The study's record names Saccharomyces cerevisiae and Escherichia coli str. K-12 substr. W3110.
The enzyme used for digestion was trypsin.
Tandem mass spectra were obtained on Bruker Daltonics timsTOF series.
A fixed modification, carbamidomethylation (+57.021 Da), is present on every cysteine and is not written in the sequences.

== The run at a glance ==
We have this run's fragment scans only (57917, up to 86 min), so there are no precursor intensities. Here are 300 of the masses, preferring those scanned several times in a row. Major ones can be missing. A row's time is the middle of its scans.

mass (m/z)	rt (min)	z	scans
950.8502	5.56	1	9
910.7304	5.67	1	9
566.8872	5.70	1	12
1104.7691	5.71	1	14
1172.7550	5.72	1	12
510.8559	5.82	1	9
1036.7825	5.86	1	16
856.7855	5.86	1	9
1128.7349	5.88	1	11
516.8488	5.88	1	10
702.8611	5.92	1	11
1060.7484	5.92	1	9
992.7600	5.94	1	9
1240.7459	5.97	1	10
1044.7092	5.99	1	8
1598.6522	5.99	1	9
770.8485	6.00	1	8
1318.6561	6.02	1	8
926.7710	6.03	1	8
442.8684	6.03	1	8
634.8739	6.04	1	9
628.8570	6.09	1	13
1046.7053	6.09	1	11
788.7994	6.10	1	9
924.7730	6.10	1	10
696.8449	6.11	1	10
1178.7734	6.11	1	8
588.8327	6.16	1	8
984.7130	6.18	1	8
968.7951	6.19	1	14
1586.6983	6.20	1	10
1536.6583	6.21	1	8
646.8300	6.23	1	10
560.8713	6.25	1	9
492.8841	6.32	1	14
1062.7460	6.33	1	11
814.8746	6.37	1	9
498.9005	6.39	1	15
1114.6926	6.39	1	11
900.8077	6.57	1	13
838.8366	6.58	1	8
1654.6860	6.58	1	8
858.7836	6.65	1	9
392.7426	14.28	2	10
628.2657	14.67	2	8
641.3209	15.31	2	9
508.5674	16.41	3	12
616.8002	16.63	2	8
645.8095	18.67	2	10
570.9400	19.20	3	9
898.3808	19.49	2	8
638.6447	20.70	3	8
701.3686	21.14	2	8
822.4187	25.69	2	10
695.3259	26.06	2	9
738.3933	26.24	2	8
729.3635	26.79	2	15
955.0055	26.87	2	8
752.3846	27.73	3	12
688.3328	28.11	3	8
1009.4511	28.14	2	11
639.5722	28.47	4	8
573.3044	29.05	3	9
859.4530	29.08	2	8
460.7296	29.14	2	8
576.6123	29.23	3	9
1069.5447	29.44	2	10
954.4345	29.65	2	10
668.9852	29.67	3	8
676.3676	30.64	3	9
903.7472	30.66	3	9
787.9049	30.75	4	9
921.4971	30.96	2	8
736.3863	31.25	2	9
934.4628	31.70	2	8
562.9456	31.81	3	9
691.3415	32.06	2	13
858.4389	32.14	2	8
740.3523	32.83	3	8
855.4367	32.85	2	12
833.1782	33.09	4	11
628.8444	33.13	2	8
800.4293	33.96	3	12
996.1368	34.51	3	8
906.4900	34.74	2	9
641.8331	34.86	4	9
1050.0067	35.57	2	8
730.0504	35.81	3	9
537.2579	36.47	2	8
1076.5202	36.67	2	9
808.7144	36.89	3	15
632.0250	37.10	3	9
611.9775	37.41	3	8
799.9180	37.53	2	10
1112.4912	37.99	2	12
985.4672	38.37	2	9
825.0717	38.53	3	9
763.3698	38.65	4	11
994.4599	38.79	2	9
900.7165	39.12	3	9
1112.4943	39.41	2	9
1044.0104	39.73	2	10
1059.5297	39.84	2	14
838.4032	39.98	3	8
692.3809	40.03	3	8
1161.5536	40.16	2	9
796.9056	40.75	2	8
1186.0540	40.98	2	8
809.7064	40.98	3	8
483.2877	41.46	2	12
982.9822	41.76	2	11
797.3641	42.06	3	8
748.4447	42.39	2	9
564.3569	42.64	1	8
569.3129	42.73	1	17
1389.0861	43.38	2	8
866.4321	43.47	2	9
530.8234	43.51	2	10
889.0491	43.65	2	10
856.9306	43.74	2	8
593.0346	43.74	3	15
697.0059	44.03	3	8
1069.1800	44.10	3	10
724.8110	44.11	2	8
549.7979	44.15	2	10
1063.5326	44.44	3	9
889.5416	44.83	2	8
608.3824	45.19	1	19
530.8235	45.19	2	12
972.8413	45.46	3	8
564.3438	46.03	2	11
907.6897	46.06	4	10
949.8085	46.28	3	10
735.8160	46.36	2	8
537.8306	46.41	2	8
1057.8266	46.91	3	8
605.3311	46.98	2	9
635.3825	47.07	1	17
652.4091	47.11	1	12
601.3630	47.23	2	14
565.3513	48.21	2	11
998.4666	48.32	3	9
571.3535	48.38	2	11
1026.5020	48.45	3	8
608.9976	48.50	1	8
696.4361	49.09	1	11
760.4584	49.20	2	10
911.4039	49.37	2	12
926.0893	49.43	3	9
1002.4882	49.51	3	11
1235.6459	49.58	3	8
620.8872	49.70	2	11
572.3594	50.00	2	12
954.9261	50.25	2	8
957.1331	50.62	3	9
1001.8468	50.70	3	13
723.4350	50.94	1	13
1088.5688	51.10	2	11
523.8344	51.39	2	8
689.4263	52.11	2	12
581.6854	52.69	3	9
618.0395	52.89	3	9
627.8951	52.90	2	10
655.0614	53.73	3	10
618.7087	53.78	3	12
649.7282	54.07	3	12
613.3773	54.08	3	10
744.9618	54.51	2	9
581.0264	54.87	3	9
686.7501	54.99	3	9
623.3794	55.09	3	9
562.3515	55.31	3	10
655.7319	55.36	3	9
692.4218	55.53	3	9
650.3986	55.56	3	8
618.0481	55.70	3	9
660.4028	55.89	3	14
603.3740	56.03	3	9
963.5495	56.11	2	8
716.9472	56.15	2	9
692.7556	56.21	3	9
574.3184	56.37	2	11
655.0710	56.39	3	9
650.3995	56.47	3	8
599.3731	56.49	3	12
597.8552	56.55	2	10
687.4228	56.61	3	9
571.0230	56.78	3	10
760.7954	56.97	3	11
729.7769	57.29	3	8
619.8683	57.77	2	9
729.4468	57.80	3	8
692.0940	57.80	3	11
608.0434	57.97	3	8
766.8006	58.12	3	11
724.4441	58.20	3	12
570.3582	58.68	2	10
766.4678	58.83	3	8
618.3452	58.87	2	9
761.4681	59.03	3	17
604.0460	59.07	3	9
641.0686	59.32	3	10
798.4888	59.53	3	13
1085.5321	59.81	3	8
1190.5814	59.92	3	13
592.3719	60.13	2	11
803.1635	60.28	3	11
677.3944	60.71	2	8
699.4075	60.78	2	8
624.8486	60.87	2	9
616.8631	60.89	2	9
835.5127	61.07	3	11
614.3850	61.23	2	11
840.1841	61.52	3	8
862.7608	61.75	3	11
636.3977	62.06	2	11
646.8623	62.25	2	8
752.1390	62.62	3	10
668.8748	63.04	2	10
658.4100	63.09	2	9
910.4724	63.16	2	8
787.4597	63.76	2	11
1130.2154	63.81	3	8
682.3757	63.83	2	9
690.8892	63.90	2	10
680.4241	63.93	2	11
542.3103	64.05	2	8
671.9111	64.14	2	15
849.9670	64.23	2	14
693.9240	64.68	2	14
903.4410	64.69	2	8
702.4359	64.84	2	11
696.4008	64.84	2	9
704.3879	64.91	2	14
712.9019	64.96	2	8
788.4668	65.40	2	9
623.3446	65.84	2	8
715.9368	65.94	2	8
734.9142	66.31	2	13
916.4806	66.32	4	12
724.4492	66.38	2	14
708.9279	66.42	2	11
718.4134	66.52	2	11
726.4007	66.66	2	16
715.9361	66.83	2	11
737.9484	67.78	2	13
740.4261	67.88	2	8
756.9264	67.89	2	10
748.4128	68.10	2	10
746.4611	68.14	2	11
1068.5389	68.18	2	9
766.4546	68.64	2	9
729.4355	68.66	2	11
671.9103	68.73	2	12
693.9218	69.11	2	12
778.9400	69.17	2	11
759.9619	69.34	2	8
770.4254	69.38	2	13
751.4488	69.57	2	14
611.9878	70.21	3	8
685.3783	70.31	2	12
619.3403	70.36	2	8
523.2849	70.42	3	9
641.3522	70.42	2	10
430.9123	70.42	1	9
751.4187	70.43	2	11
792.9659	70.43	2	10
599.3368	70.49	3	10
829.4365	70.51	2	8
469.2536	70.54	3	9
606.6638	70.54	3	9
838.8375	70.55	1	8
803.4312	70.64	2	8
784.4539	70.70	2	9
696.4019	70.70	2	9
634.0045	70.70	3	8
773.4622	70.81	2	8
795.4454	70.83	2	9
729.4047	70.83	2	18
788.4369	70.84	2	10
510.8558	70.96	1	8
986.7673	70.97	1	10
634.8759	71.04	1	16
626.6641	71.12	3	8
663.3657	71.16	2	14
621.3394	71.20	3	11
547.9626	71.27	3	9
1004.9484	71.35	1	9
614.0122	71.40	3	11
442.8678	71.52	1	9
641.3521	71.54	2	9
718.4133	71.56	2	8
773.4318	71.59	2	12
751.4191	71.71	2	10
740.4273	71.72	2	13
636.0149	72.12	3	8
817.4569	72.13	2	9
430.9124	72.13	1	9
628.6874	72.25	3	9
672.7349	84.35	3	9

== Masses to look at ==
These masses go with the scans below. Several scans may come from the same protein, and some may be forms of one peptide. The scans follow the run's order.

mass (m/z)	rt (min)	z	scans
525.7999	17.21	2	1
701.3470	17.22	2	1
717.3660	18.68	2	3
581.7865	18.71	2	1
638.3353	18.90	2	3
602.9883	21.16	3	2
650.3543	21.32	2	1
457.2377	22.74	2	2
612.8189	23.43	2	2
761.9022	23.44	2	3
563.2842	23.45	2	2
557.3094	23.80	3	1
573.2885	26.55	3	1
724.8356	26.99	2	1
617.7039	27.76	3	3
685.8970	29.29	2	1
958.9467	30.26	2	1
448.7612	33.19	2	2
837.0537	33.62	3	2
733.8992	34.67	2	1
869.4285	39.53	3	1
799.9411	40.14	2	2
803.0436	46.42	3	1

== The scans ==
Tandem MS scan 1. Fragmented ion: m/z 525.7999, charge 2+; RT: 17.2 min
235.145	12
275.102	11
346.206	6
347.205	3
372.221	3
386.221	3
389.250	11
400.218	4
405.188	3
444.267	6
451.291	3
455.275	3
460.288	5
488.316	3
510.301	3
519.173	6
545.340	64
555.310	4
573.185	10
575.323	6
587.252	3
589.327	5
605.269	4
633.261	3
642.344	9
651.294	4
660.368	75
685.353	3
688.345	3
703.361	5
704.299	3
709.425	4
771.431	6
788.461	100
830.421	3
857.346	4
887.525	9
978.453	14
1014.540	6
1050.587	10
Assignments: y3 +LTR (389.250) | y4 +V (488.316) | y5 +G (545.340) | y6 +D (660.368) | y7 +K (788.461) | y8 +V (887.525) | y8++ (444.267) | y3-NH3 (372.221) | y7-NH3 (771.431) | y7-NH3++ (386.221) | a2 (235.145) | parent (1050.587) | internal VKDG (400.218)
Sequence: YVKDGVLTR
How sure: 0.99
Protein: Sulfite reductase [NADPH] flavoprotein alpha-component (cysJ, P38038)

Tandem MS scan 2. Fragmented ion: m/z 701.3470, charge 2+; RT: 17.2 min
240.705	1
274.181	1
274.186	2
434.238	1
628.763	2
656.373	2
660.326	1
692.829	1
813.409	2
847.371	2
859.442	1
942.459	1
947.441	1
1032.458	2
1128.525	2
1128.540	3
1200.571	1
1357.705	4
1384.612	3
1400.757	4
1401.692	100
Assignments: y2 +VR (274.186) | y7 (847.371) | b7 (813.409) | b8 +E (942.459) | b10 +GE (1128.525) | y10-NH3 (1200.571) | parent-NH3++ (692.829) | parent (1401.692)
Sequence: LADRVEEEGEVR
How sure: 0.85
Protein: Sulfite reductase [NADPH] flavoprotein alpha-component (cysJ, P38038)

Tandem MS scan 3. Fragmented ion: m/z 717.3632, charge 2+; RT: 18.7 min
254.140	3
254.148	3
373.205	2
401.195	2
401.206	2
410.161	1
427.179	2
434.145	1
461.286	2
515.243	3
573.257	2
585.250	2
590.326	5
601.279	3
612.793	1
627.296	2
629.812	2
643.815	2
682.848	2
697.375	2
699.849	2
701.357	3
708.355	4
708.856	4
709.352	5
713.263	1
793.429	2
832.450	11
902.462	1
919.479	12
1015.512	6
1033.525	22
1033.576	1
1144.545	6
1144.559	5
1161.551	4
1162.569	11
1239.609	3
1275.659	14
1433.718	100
Assignments: y4 (461.286) | y5 +E (590.326) | y7 +LE (832.450) | y8 +S (919.479) | y9 +N (1033.525) | y10 +E (1162.569) | y11 +L (1275.659) | b4 (401.206) | b5 +N (515.243) | y6-H2O (701.357) | y8-NH3 (902.462) | y9-H2O (1015.512) | y10-H2O (1144.559) | y11-NH3++ (629.812) | b3-H2O (254.148) | b6-NH3 (585.250) | a4 (373.205) | parent-H2O++ (708.355) | parent-NH3++ (708.856) | parent (1433.718) | parent-NH3++ iso1 (709.352)
Sequence: ASLENSLEETKGR
How sure: 0.99
Protein: Keratin, type I cytoskeletal 14 (KRT14, P02533, Homo sapiens) (or a close relative), a common contaminant

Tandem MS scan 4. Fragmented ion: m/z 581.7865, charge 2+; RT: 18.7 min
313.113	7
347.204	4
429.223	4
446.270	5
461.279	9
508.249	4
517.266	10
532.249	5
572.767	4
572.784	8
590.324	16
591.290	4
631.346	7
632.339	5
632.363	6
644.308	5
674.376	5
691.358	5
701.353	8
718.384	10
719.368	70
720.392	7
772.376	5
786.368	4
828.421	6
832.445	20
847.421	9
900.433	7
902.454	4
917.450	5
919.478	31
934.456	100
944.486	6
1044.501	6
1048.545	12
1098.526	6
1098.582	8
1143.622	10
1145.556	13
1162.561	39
Compared with scan 3, this peptide measures about 271.15 Da lighter. The peaks in common include that scan's y4, y5, y7 and y8.
Assignments: y4 (461.279) | y5 +E (590.324) | y6 +E (719.368) | y7 +L (832.445) | y8 +S (919.478) | y9++ +N (517.266) | y6-H2O (701.353) | y8-NH3 (902.454) | b3-H2O (313.113) | parent-H2O++ (572.784) | parent (1162.561)
Sequence: ENSLEETKGR
How sure: 0.99
Protein: Keratin, type I cytoskeletal 14 (KRT14, P02533, Homo sapiens) (or a close relative), a common contaminant

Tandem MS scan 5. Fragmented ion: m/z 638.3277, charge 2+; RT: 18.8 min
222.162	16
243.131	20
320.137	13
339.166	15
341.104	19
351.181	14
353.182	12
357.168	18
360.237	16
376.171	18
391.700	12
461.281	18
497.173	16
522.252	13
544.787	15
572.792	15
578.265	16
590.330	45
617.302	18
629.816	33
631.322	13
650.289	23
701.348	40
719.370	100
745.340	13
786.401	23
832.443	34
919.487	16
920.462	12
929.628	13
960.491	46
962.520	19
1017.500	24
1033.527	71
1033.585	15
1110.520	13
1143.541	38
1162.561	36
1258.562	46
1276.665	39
Compared with scan 4, the neutral mass is about 113.08 Da heavier. The peaks in common include that scan's y4, y5, y6, y7 and y8.
Assignments: y3 +KGR (360.237) | y4 +T (461.281) | y5 +E (590.330) | y6 +E (719.370) | y7 +L (832.443) | y8 +S (919.487) | y9 +N (1033.527) | y10 +E (1162.561) | b2 +LE (243.131) | y6-H2O (701.348) | y6-H2O++ (351.181) | y10-H2O++ (572.792) | b3-H2O (339.166) | parent-NH3++ (629.816)
Sequence: LENSLEETKGR
How sure: 0.99
Protein: Keratin, type I cytoskeletal 14 (KRT14, P02533, Homo sapiens) (or a close relative), a common contaminant

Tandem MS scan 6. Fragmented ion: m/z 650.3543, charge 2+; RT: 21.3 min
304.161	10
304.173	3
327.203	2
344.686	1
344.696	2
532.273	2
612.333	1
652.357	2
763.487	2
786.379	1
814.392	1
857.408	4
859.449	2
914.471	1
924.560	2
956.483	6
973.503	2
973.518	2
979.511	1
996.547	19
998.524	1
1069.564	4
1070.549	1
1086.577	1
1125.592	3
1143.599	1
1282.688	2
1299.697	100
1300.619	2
Assignments: y2 +ER (304.161) | y4 +ID (532.273) | y5++ +R (344.686) | y8 +VAD (973.503) | y9 +I (1086.577) | b3 +NVI (327.203) | b6 +VAD (612.333) | b9 +RID (996.547) | b10 +E (1125.592) | y6-NH3 (786.379) | y7-NH3 (857.408) | y8-NH3 (956.483) | y9-NH3 (1069.564) | b9-NH3 (979.511) | parent (1299.697)
Sequence: NVIVADRIDER
How sure: 0.99
Protein: Starvation-sensing protein RspB (rspB, P38105)

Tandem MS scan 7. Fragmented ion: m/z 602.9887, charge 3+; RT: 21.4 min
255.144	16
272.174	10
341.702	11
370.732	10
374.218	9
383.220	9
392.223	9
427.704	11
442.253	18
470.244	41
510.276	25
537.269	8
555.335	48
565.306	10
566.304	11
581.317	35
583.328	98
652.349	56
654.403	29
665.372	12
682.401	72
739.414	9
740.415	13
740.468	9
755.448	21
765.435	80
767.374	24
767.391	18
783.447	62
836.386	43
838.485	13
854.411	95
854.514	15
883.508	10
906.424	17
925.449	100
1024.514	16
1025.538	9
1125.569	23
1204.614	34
Assignments: y2 +PR (272.174) | y4 +HT (510.276) | y5 +A (581.317) | y6 +A (652.349) | y7 +D (767.374) | y8 +S (854.411) | y8++ (427.704) | y9 +A (925.449) | y10 +V (1024.514) | y11 +T (1125.569) | b5 (470.244) | b6 +I (583.328) | b7 +V (682.401) | b7++ (341.702) | b8 +T (783.447) | b8++ (392.223) | y2-NH3 (255.144) | y8-H2O (836.386) | b6-NH3 (566.304) | b7-NH3 (665.372) | b8-H2O (765.435) | b8-H2O++ (383.220) | a5 (442.253) | a6 (555.335) | a7 (654.403) | a8 (755.448)
Sequence: QRGGAIVTVASDAAHTPR
How sure: 0.99
Protein: 2,3-dihydro-2,3-dihydroxybenzoate dehydrogenase (entA, P15047)

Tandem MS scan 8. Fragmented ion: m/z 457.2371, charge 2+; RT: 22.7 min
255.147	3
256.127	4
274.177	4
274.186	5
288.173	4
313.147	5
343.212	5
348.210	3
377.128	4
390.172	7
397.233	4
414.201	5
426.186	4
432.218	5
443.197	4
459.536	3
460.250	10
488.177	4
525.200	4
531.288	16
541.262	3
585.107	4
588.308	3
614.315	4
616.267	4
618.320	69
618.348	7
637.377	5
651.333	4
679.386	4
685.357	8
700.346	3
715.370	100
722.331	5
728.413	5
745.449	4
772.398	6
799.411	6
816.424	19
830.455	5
Assignments: y2 +VR (274.186) | y4 +GE (460.250) | y5 +A (531.288) | y6 +S (618.320) | y7 +P (715.370) | y8 +T (816.424) | internal PSA (256.127) | internal PSAGEV (541.262)
Sequence: PTPSAGEVR
How sure: 0.99
Protein: Starvation-sensing protein RspB (rspB, P38105)

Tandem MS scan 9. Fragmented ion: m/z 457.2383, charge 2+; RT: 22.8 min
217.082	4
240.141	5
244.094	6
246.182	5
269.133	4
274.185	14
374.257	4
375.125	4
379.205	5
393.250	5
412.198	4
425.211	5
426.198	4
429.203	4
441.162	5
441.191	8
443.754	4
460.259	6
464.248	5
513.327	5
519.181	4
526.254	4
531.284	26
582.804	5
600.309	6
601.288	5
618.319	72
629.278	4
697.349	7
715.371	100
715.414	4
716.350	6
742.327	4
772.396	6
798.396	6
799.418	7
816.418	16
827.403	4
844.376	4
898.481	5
The same precursor as scan 8 and at about the same time. The peaks in common include scan 8's y2, y5, y6, y7 and y8.
Assignments: y2 +VR (274.185) | y5 +AGE (531.284) | y6 +S (618.319) | y7 +P (715.371) | y8 +T (816.418) | y6-H2O (600.309) | y6-NH3 (601.288) | y7-H2O (697.349) | y8-H2O (798.396)
Sequence: PTPSAGEVR
How sure: 0.99
Protein: Starvation-sensing protein RspB (rspB, P38105)

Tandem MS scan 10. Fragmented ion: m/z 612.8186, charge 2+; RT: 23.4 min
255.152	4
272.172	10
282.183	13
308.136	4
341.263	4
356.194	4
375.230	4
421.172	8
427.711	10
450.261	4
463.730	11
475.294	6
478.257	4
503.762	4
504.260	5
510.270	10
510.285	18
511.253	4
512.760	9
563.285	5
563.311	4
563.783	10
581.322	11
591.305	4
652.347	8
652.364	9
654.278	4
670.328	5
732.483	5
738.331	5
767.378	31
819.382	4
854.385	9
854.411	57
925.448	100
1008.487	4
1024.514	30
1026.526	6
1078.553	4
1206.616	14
Relative to scan 7, the neutral mass is about 582.32 Da lighter. Shared peaks include scan 7's y4, y5, y6, y7, y8, y8++, y9 and y10.
Assignments: y2 +PR (272.172) | y4 +HT (510.285) | y5 +A (581.322) | y6 +A (652.347) | y7 +D (767.378) | y8 +S (854.411) | y8++ (427.711) | y9 +A (925.448) | y10 +V (1024.514) | y10++ (512.760) | y11++ +T (563.285) | y3-NH3 (356.194) | y5-H2O (563.311) | y10-H2O++ (503.762) | b3-H2O (282.183) | y10-H2O++ iso1 (504.260)
Sequence: VTVASDAAHTPR
How sure: 0.99
Protein: 2,3-dihydro-2,3-dihydroxybenzoate dehydrogenase (entA, P15047)

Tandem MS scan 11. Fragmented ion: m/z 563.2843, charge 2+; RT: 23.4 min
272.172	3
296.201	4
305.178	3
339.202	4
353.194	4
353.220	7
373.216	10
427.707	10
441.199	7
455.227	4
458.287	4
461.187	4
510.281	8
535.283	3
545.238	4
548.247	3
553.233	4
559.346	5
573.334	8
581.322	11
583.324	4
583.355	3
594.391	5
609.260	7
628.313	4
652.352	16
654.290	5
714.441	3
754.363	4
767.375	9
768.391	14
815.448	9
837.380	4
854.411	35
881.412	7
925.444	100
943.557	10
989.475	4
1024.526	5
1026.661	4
Against scan 10, the neutral mass is about 99.07 Da lighter. Recurring here: that scan's y2, y4, y5, y6, y7, y9 and y10.
Assignments: y2 +PR (272.172) | y3 +T (373.216) | y4 +H (510.281) | y5 +A (581.322) | y6 +A (652.352) | y7 +D (767.375) | y9 +AS (925.444) | y10 +V (1024.526) | b9 (854.411) | b9++ (427.707) | y8-NH3 (837.380)
Sequence: TVASDAAHTPR
How sure: 0.99
Protein: 2,3-dihydro-2,3-dihydroxybenzoate dehydrogenase (entA, P15047)

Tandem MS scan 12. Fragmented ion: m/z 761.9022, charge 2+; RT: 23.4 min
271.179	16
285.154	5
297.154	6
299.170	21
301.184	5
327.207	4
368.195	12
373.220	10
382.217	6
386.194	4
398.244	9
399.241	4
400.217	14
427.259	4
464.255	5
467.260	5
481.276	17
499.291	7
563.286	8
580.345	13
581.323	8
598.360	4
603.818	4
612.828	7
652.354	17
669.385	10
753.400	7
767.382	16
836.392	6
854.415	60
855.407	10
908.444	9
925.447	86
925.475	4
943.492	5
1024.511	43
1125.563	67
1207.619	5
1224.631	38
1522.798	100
Relative to scan 7, the neutral mass is about 284.15 Da lighter. Shared peaks include scan 7's y5, y6, y7, y8, y9, y10 and y11. Moved by the same mass: that scan's b6 to 299.170 (b4 here), b7 to 398.244 (b5 here), b8 to 499.291 (b6 here).
Assignments: y3 +TPR (373.220) | y5 +AH (581.323) | y6 +A (652.354) | y7 +D (767.382) | y8 +S (854.415) | y9 +A (925.447) | y10 +V (1024.511) | y11 +T (1125.563) | y11++ (563.286) | y12 +V (1224.631) | y12++ (612.828) | b4 (299.170) | b5 +V (398.244) | b6 +T (499.291) | b7 +V (598.360) | b8 +A (669.385) | y8-H2O (836.392) | y12-NH3 (1207.619) | y12-H2O++ (603.818) | b6-H2O (481.276) | b7-H2O (580.345) | a4 (271.179) | parent-NH3++ (753.400) | parent (1522.798)
Sequence: GGAIVTVASDAAHTPR
How sure: 0.99
Protein: 2,3-dihydro-2,3-dihydroxybenzoate dehydrogenase (entA, P15047)

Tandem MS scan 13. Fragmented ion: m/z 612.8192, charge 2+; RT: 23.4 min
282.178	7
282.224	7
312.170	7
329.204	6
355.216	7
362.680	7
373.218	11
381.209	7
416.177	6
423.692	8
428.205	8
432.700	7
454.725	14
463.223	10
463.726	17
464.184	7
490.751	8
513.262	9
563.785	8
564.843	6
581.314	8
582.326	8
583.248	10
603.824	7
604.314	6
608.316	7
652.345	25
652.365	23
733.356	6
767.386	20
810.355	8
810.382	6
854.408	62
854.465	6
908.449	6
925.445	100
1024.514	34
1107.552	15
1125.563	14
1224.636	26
Same precursor as scan 10 and at about the same time. The peaks in common include scan 10's y5, y6, y8, y9 and y10.
Assignments: y3 +TPR (373.218) | y5 +AH (581.314) | y6 +A (652.345) | y8 +SD (854.408) | y9 +A (925.445) | y9++ (463.223) | y10 +V (1024.514) | y11 +T (1125.563) | y11-H2O (1107.552) | b3-H2O (282.178) | parent (1224.636)
Sequence: VTVASDAAHTPR
How sure: 0.99
Protein: 2,3-dihydro-2,3-dihydroxybenzoate dehydrogenase (entA, P15047)

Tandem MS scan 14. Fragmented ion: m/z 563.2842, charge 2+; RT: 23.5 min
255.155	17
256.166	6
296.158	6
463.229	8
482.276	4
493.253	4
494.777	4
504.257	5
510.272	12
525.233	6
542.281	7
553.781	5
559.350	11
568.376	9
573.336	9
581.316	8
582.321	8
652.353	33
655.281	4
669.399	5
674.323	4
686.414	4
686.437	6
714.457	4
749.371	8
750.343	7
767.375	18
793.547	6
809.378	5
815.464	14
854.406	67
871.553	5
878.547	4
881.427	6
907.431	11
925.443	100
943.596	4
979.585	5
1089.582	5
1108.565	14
The same precursor as scan 11 and at about the same time. The peaks in common include that scan's b9, y4, y5, y6, y7 and y9.
Assignments: y4 (510.272) | y5 +A (581.316) | y6 +A (652.353) | y7 +D (767.375) | y9 +AS (925.443) | y9++ (463.229) | b9 (854.406) | y4-NH3 (493.253) | y7-H2O (749.371) | y7-NH3 (750.343) | y9-H2O (907.431) | y10-NH3++ (504.257)
Sequence: TVASDAAHTPR
How sure: 0.99
Protein: 2,3-dihydro-2,3-dihydroxybenzoate dehydrogenase (entA, P15047)

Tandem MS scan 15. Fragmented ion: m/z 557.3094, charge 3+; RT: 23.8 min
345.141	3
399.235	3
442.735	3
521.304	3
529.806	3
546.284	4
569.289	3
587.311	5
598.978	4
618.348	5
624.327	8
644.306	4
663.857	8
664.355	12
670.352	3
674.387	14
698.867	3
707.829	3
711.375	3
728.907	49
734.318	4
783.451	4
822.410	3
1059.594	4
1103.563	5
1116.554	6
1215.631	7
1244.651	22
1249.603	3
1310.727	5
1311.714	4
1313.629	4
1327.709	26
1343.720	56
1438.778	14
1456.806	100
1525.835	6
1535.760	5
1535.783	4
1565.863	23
Relative to scan 6, this peptide measures about 370.21 Da heavier. Shifted by that mass: scan 6's y2 to 674.387 (y5 here), y8 to 1343.720 (y11 here), y9 to 1456.806 (y12 here).
Assignments: y5 (674.387) | y8++ +RID (529.806) | y9++ +D (587.311) | y10 +A (1244.651) | y11 +V (1343.720) | y12 +I (1456.806) | y12++ (728.907) | y11-NH3++ (663.857) | y12-H2O (1438.778) | internal ERL (399.235) | y11-NH3++ iso1 (664.355)
Sequence: NVIVADRIDERLEK
How sure: 0.90
Protein: Starvation-sensing protein RspB (rspB, P38105)

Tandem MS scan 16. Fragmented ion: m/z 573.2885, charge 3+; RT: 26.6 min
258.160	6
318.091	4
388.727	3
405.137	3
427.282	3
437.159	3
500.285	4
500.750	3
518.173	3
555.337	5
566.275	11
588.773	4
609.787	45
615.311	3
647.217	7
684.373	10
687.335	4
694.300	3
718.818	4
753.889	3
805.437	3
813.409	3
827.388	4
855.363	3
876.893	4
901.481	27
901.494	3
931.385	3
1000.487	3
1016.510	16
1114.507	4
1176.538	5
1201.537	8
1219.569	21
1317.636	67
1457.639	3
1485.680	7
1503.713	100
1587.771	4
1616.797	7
Assignments: y7 (901.481) | y8 +D (1016.510) | y9++ +D (566.275) | y10++ +S (609.787) | y11 +V (1317.636) | y12 +W (1503.713) | y13 +L (1616.797) | b4 (500.285) | y4-NH3 (555.337) | y5-NH3 (684.373) | y9-NH3 (1114.507) | y10-NH3 (1201.537) | internal SDD (318.091)
Sequence: TLWVSDDAEEQRIR
How sure: 0.99
Protein: 2,3-dihydro-2,3-dihydroxybenzoate dehydrogenase (entA, P15047)

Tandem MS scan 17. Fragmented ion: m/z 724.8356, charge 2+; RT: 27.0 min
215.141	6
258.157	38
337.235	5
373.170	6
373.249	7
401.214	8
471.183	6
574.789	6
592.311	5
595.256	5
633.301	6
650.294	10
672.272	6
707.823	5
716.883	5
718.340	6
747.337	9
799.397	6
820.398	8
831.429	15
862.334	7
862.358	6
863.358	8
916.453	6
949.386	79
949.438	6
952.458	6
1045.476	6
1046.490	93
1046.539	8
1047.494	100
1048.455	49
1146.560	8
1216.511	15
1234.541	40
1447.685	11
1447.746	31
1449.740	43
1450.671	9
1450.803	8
Against scan 16, this peptide measures about 269.19 Da lighter. Moved by the same mass: that scan's y8 to 747.337 (y6 here), y11 to 1048.455 (y9 here), y12 to 1234.541 (y10 here).
Assignments: y6 (747.337) | y7 +D (862.358) | y8 +S (949.386) | y9 +V (1048.455) | y10 +W (1234.541) | b2 +TL (215.141) | b3 +W (401.214) | y10-H2O (1216.511)
Sequence: TLWVSDDAEEQR
How sure: 0.90
Protein: 2,3-dihydro-2,3-dihydroxybenzoate dehydrogenase (entA, P15047)

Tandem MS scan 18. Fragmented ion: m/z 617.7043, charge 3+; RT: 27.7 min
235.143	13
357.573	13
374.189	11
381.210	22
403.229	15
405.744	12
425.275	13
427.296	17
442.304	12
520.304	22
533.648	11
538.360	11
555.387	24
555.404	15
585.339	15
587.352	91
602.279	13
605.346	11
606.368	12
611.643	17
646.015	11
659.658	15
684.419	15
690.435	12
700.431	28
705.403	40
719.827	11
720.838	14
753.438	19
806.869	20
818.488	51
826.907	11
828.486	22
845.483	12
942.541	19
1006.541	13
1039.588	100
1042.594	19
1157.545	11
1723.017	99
Assignments: y3 +VER (403.229) | y5 +AI (587.352) | y6 +L (700.431) | y7 +Q (828.486) | y8 +N (942.541) | y9 +P (1039.588) | y9++ (520.304) | y12++ +IEK (705.403) | y14++ +IL (818.488) | y15 +S (1723.017) | b4 (442.304) | b5 +I (555.387) | b6 +E (684.419) | y7-H2O++ (405.744) | y13-NH3++ (753.438) | b4-NH3 (425.275) | b5-NH3 (538.360)
Sequence: KSILIEKPNQLAIVER
How sure: 0.99
Protein: Starvation-sensing protein RspB (rspB, P38105)

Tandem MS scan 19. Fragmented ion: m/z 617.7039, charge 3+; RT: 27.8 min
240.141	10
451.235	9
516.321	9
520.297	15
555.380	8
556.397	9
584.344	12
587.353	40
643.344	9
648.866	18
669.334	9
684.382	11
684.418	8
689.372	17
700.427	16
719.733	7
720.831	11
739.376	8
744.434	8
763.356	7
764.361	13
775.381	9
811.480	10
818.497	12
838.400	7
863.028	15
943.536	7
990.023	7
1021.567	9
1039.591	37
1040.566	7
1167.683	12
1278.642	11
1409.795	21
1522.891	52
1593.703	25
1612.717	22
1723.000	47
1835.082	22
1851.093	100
Same precursor as scan 18 and at about the same time. The peaks in common include scan 18's b5, b6, y5, y6, y9, y9++, y14++ and y15.
Assignments: y4 (516.321) | y5 +A (587.353) | y6 +L (700.427) | y9 +PNQ (1039.591) | y9++ (520.297) | y10 +K (1167.683) | y10++ (584.344) | y11++ +E (648.866) | y12 +I (1409.795) | y13 +L (1522.891) | y14++ +I (818.497) | y15 +S (1723.000) | b5 (555.380) | b6 +E (684.418) | y7-NH3 (811.480) | y9-H2O (1021.567) | parent (1851.093)
Sequence: KSILIEKPNQLAIVER
How sure: 0.99
Protein: Starvation-sensing protein RspB (rspB, P38105)

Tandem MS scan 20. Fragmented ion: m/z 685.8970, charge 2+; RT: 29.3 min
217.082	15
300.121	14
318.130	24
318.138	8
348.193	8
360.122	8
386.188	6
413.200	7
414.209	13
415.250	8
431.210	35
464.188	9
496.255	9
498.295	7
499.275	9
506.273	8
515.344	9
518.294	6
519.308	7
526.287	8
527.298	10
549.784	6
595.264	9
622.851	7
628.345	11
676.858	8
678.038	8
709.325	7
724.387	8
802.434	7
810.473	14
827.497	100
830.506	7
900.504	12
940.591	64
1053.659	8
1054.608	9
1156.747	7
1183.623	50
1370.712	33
Assignments: y5 (518.294) | y8 +PLV (827.497) | y9 +L (940.591) | y10 +L (1053.659) | b2 +SE (217.082) | b3 +T (318.130) | b4 +L (431.210) | y8-NH3 (810.473) | b3-H2O (300.121) | b4-H2O (413.200) | b5-H2O (526.287)
Sequence: SETLLPLVGDKAK
How sure: 0.90
Protein: Sulfite reductase [NADPH] flavoprotein alpha-component (cysJ, P38038)

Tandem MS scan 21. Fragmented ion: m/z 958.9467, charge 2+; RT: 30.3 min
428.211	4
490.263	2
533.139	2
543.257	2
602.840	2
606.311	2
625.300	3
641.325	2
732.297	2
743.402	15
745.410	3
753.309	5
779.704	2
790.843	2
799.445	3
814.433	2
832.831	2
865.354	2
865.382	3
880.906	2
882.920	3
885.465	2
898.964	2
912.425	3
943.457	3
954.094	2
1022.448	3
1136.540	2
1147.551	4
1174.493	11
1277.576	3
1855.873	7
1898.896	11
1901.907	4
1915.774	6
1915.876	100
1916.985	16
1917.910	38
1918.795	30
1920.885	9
Assignments: y4 (490.263) | y7 +PGV (743.402) | y8 +A (814.433) | y9 +A (885.465) | y11 +M(ox)D (1147.551) | y17++ (880.906) | b5 (428.211) | b7 +NV (641.325) | b12 (1174.493)
Sequence: VGGDVNVEM(ox)DAAPGVDLSR
How sure: 0.90
Protein: Keratin, type I cytoskeletal 14 (KRT14, P02533, Homo sapiens) (or a close relative), a common contaminant

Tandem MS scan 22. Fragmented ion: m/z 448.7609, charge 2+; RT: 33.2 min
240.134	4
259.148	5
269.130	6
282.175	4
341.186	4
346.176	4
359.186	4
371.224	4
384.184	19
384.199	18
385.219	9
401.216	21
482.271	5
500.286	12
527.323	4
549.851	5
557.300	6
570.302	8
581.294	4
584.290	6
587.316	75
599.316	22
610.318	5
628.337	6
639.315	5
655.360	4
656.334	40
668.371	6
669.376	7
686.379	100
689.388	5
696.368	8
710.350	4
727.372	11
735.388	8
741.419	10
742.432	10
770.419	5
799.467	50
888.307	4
Assignments: y3 +PER (401.216) | y4 +V (500.286) | y5 +S (587.316) | y6 +V (686.379) | y7 +I (799.467) | y3-NH3 (384.184) | y4-H2O (482.271) | y6-H2O (668.371)
Sequence: PIVSVPER
How sure: 0.99
Protein: NADP-specific glutamate dehydrogenase 1 (GDH1, P07262, Saccharomyces cerevisiae) (or a close relative)

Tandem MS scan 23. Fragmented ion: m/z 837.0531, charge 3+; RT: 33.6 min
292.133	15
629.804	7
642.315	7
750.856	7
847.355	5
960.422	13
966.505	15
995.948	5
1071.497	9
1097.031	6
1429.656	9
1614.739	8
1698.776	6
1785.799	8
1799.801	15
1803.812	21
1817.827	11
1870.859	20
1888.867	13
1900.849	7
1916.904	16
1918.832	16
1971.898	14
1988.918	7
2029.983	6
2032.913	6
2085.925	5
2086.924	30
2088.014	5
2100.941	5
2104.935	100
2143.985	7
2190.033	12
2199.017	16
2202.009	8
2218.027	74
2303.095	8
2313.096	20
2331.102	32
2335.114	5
Assignments: nothing assigned
Sequence: unidentified

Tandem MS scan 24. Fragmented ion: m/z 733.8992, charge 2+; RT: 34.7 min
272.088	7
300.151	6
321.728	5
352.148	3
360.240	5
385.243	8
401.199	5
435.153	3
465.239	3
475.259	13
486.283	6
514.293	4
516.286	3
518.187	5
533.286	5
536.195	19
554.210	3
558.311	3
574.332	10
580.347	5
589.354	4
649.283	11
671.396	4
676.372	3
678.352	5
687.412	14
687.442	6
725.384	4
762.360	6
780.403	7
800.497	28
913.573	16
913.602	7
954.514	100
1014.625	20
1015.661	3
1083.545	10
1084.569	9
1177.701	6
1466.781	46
Assignments: nothing assigned
Sequence: no peptide assigned

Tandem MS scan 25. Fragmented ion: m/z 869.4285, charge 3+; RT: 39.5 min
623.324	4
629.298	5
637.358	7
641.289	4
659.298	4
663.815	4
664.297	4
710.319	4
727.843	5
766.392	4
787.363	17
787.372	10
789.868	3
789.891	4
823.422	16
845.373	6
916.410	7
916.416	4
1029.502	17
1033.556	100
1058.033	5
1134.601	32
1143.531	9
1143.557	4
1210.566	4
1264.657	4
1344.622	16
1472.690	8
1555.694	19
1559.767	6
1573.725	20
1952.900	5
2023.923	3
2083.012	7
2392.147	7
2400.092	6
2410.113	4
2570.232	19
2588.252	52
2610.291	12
Assignments: y5 (637.358) | y6 +E (766.392) | y7 +G (823.422) | y9 +PL (1033.556) | y10 +T (1134.601) | b7 (659.298) | b8 +W (845.373) | b9 +A (916.416) | b10 +I (1029.502) | b11 +N (1143.531) | b12++ +N (629.298) | b13 +S (1344.622) | b14 +Q (1472.690) | b15 +T (1573.725) | b15++ (787.363) | b20 (2083.012) | y11-NH3++ (623.324) | y14-H2O (1559.767) | b7-H2O (641.289) | b13-H2O++ (663.815) | b13-NH3++ (664.297) | b14-H2O++ (727.843) | b15-H2O (1555.694) | b19-NH3 (1952.900)
Sequence: AKESGADWAINNSQTPLGEIFTEK
How sure: 0.99
Protein: Starvation-sensing protein RspB (rspB, P38105)

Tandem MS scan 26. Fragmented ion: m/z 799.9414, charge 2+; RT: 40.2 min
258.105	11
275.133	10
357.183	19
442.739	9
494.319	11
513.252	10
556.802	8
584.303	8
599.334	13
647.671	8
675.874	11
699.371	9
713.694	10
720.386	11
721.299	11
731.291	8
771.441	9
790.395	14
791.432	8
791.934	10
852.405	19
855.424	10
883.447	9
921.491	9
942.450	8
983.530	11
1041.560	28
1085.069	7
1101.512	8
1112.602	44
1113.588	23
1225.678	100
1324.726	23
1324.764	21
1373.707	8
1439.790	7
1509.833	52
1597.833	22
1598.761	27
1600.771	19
Assignments: y3 +NAA (275.133) | b9 (1041.560) | b10 +A (1112.602) | b10++ (556.802) | b11 +L (1225.678) | b12 +V (1324.764) | b14 +NA (1509.833) | y3-NH3 (258.105) | y4-NH3 (357.183) | parent-NH3++ (791.432) | parent-NH3++ iso1 (791.934)
Sequence: LLAETERLDALVNAA
How sure: 0.70
Protein: 2,3-dihydro-2,3-dihydroxybenzoate dehydrogenase (entA, P15047), if the peptide is right

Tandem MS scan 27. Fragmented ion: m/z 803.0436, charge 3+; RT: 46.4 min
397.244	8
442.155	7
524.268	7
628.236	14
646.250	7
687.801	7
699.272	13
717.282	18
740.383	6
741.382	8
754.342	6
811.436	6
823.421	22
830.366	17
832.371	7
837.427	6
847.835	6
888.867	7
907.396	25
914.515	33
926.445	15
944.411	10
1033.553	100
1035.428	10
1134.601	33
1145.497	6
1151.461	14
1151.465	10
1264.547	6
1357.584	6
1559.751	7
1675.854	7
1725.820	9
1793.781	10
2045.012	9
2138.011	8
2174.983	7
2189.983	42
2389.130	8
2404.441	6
Relative to scan 25, the neutral mass is about 199.15 Da lighter. The peaks in common include scan 25's y7, y9 and y10. Shifted by that mass: that scan's b10 to 830.366 (b8 here).
Assignments: y4 (524.268) | y7 +GEI (823.421) | y9 +PL (1033.553) | y10 +T (1134.601) | b6 (646.250) | b7 +A (717.282) | b8 +I (830.366) | b9 +N (944.411) | b11 +NS (1145.497) | y14-H2O (1559.751) | y15-NH3++ (837.427) | y18-H2O (2045.012) | b5-H2O (442.155) | b6-H2O (628.236) | b7-H2O (699.272)
Sequence: ESGADWAINNSQTPLGEIFTEK
How sure: 0.90
Protein: Starvation-sensing protein RspB (rspB, P38105)

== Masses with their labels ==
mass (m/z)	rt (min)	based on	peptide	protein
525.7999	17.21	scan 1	YVKDGVLTR	cysJ
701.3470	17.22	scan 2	LADRVEEEGEVR	cysJ
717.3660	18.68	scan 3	ASLENSLEETKGR	KRT14 of Homo sapiens (or a close relative), a contaminant
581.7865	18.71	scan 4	ENSLEETKGR	KRT14 of Homo sapiens (or a close relative), a contaminant
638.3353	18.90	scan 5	LENSLEETKGR	KRT14 of Homo sapiens (or a close relative), a contaminant
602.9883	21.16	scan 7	QRGGAIVTVASDAAHTPR	entA
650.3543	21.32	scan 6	NVIVADRIDER	rspB
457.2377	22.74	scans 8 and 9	PTPSAGEVR	rspB
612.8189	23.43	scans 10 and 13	VTVASDAAHTPR	entA
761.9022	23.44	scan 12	GGAIVTVASDAAHTPR	entA
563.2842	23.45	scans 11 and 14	TVASDAAHTPR	entA
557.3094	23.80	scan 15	NVIVADRIDERLEK	rspB
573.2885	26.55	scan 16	TLWVSDDAEEQRIR	entA
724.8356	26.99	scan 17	TLWVSDDAEEQR	entA
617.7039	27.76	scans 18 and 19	KSILIEKPNQLAIVER	rspB
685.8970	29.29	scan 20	SETLLPLVGDKAK	cysJ
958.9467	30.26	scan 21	VGGDVNVEM(ox)DAAPGVDLSR	KRT14 of Homo sapiens (or a close relative), a contaminant
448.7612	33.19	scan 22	PIVSVPER	GDH1 (or a close relative)
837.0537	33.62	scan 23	unknown	-
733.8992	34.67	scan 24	unknown	-
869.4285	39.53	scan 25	AKESGADWAINNSQTPLGEIFTEK	rspB
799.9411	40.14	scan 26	LLAETERLDALVNAA (uncertain)	entA, if the peptide is right
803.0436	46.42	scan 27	ESGADWAINNSQTPLGEIFTEK	rspB

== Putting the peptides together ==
- Scans 1, 2 and 20: 3 peptides of Sulfite reductase [NADPH] flavoprotein alpha-component (cysJ, P38038). These scans cover residues 338-350, 425-436 and 505-513 of its 599 residues.
- Scans 3, 4, 5 and 21: 4 peptides of Keratin, type I cytoskeletal 14 (KRT14, P02533, Homo sapiens), a common contaminant. These scans cover residues 264-282 and 353-365 of its 472 residues.
- Scans 6, 8, 9, 15, 18, 19, 25 and 27: 6 peptides of Starvation-sensing protein RspB (rspB, P38105). These scans cover residues 2-17, 20-28 and 188-225 of its 339 residues.
- Scans 7, 10, 11, 12, 13, 14, 16 and 17: 6 peptides of 2,3-dihydro-2,3-dihydroxybenzoate dehydrogenase (entA, P15047). These scans cover residues 121-138 and 184-197 of its 248 residues. Scan 26 may belong here too.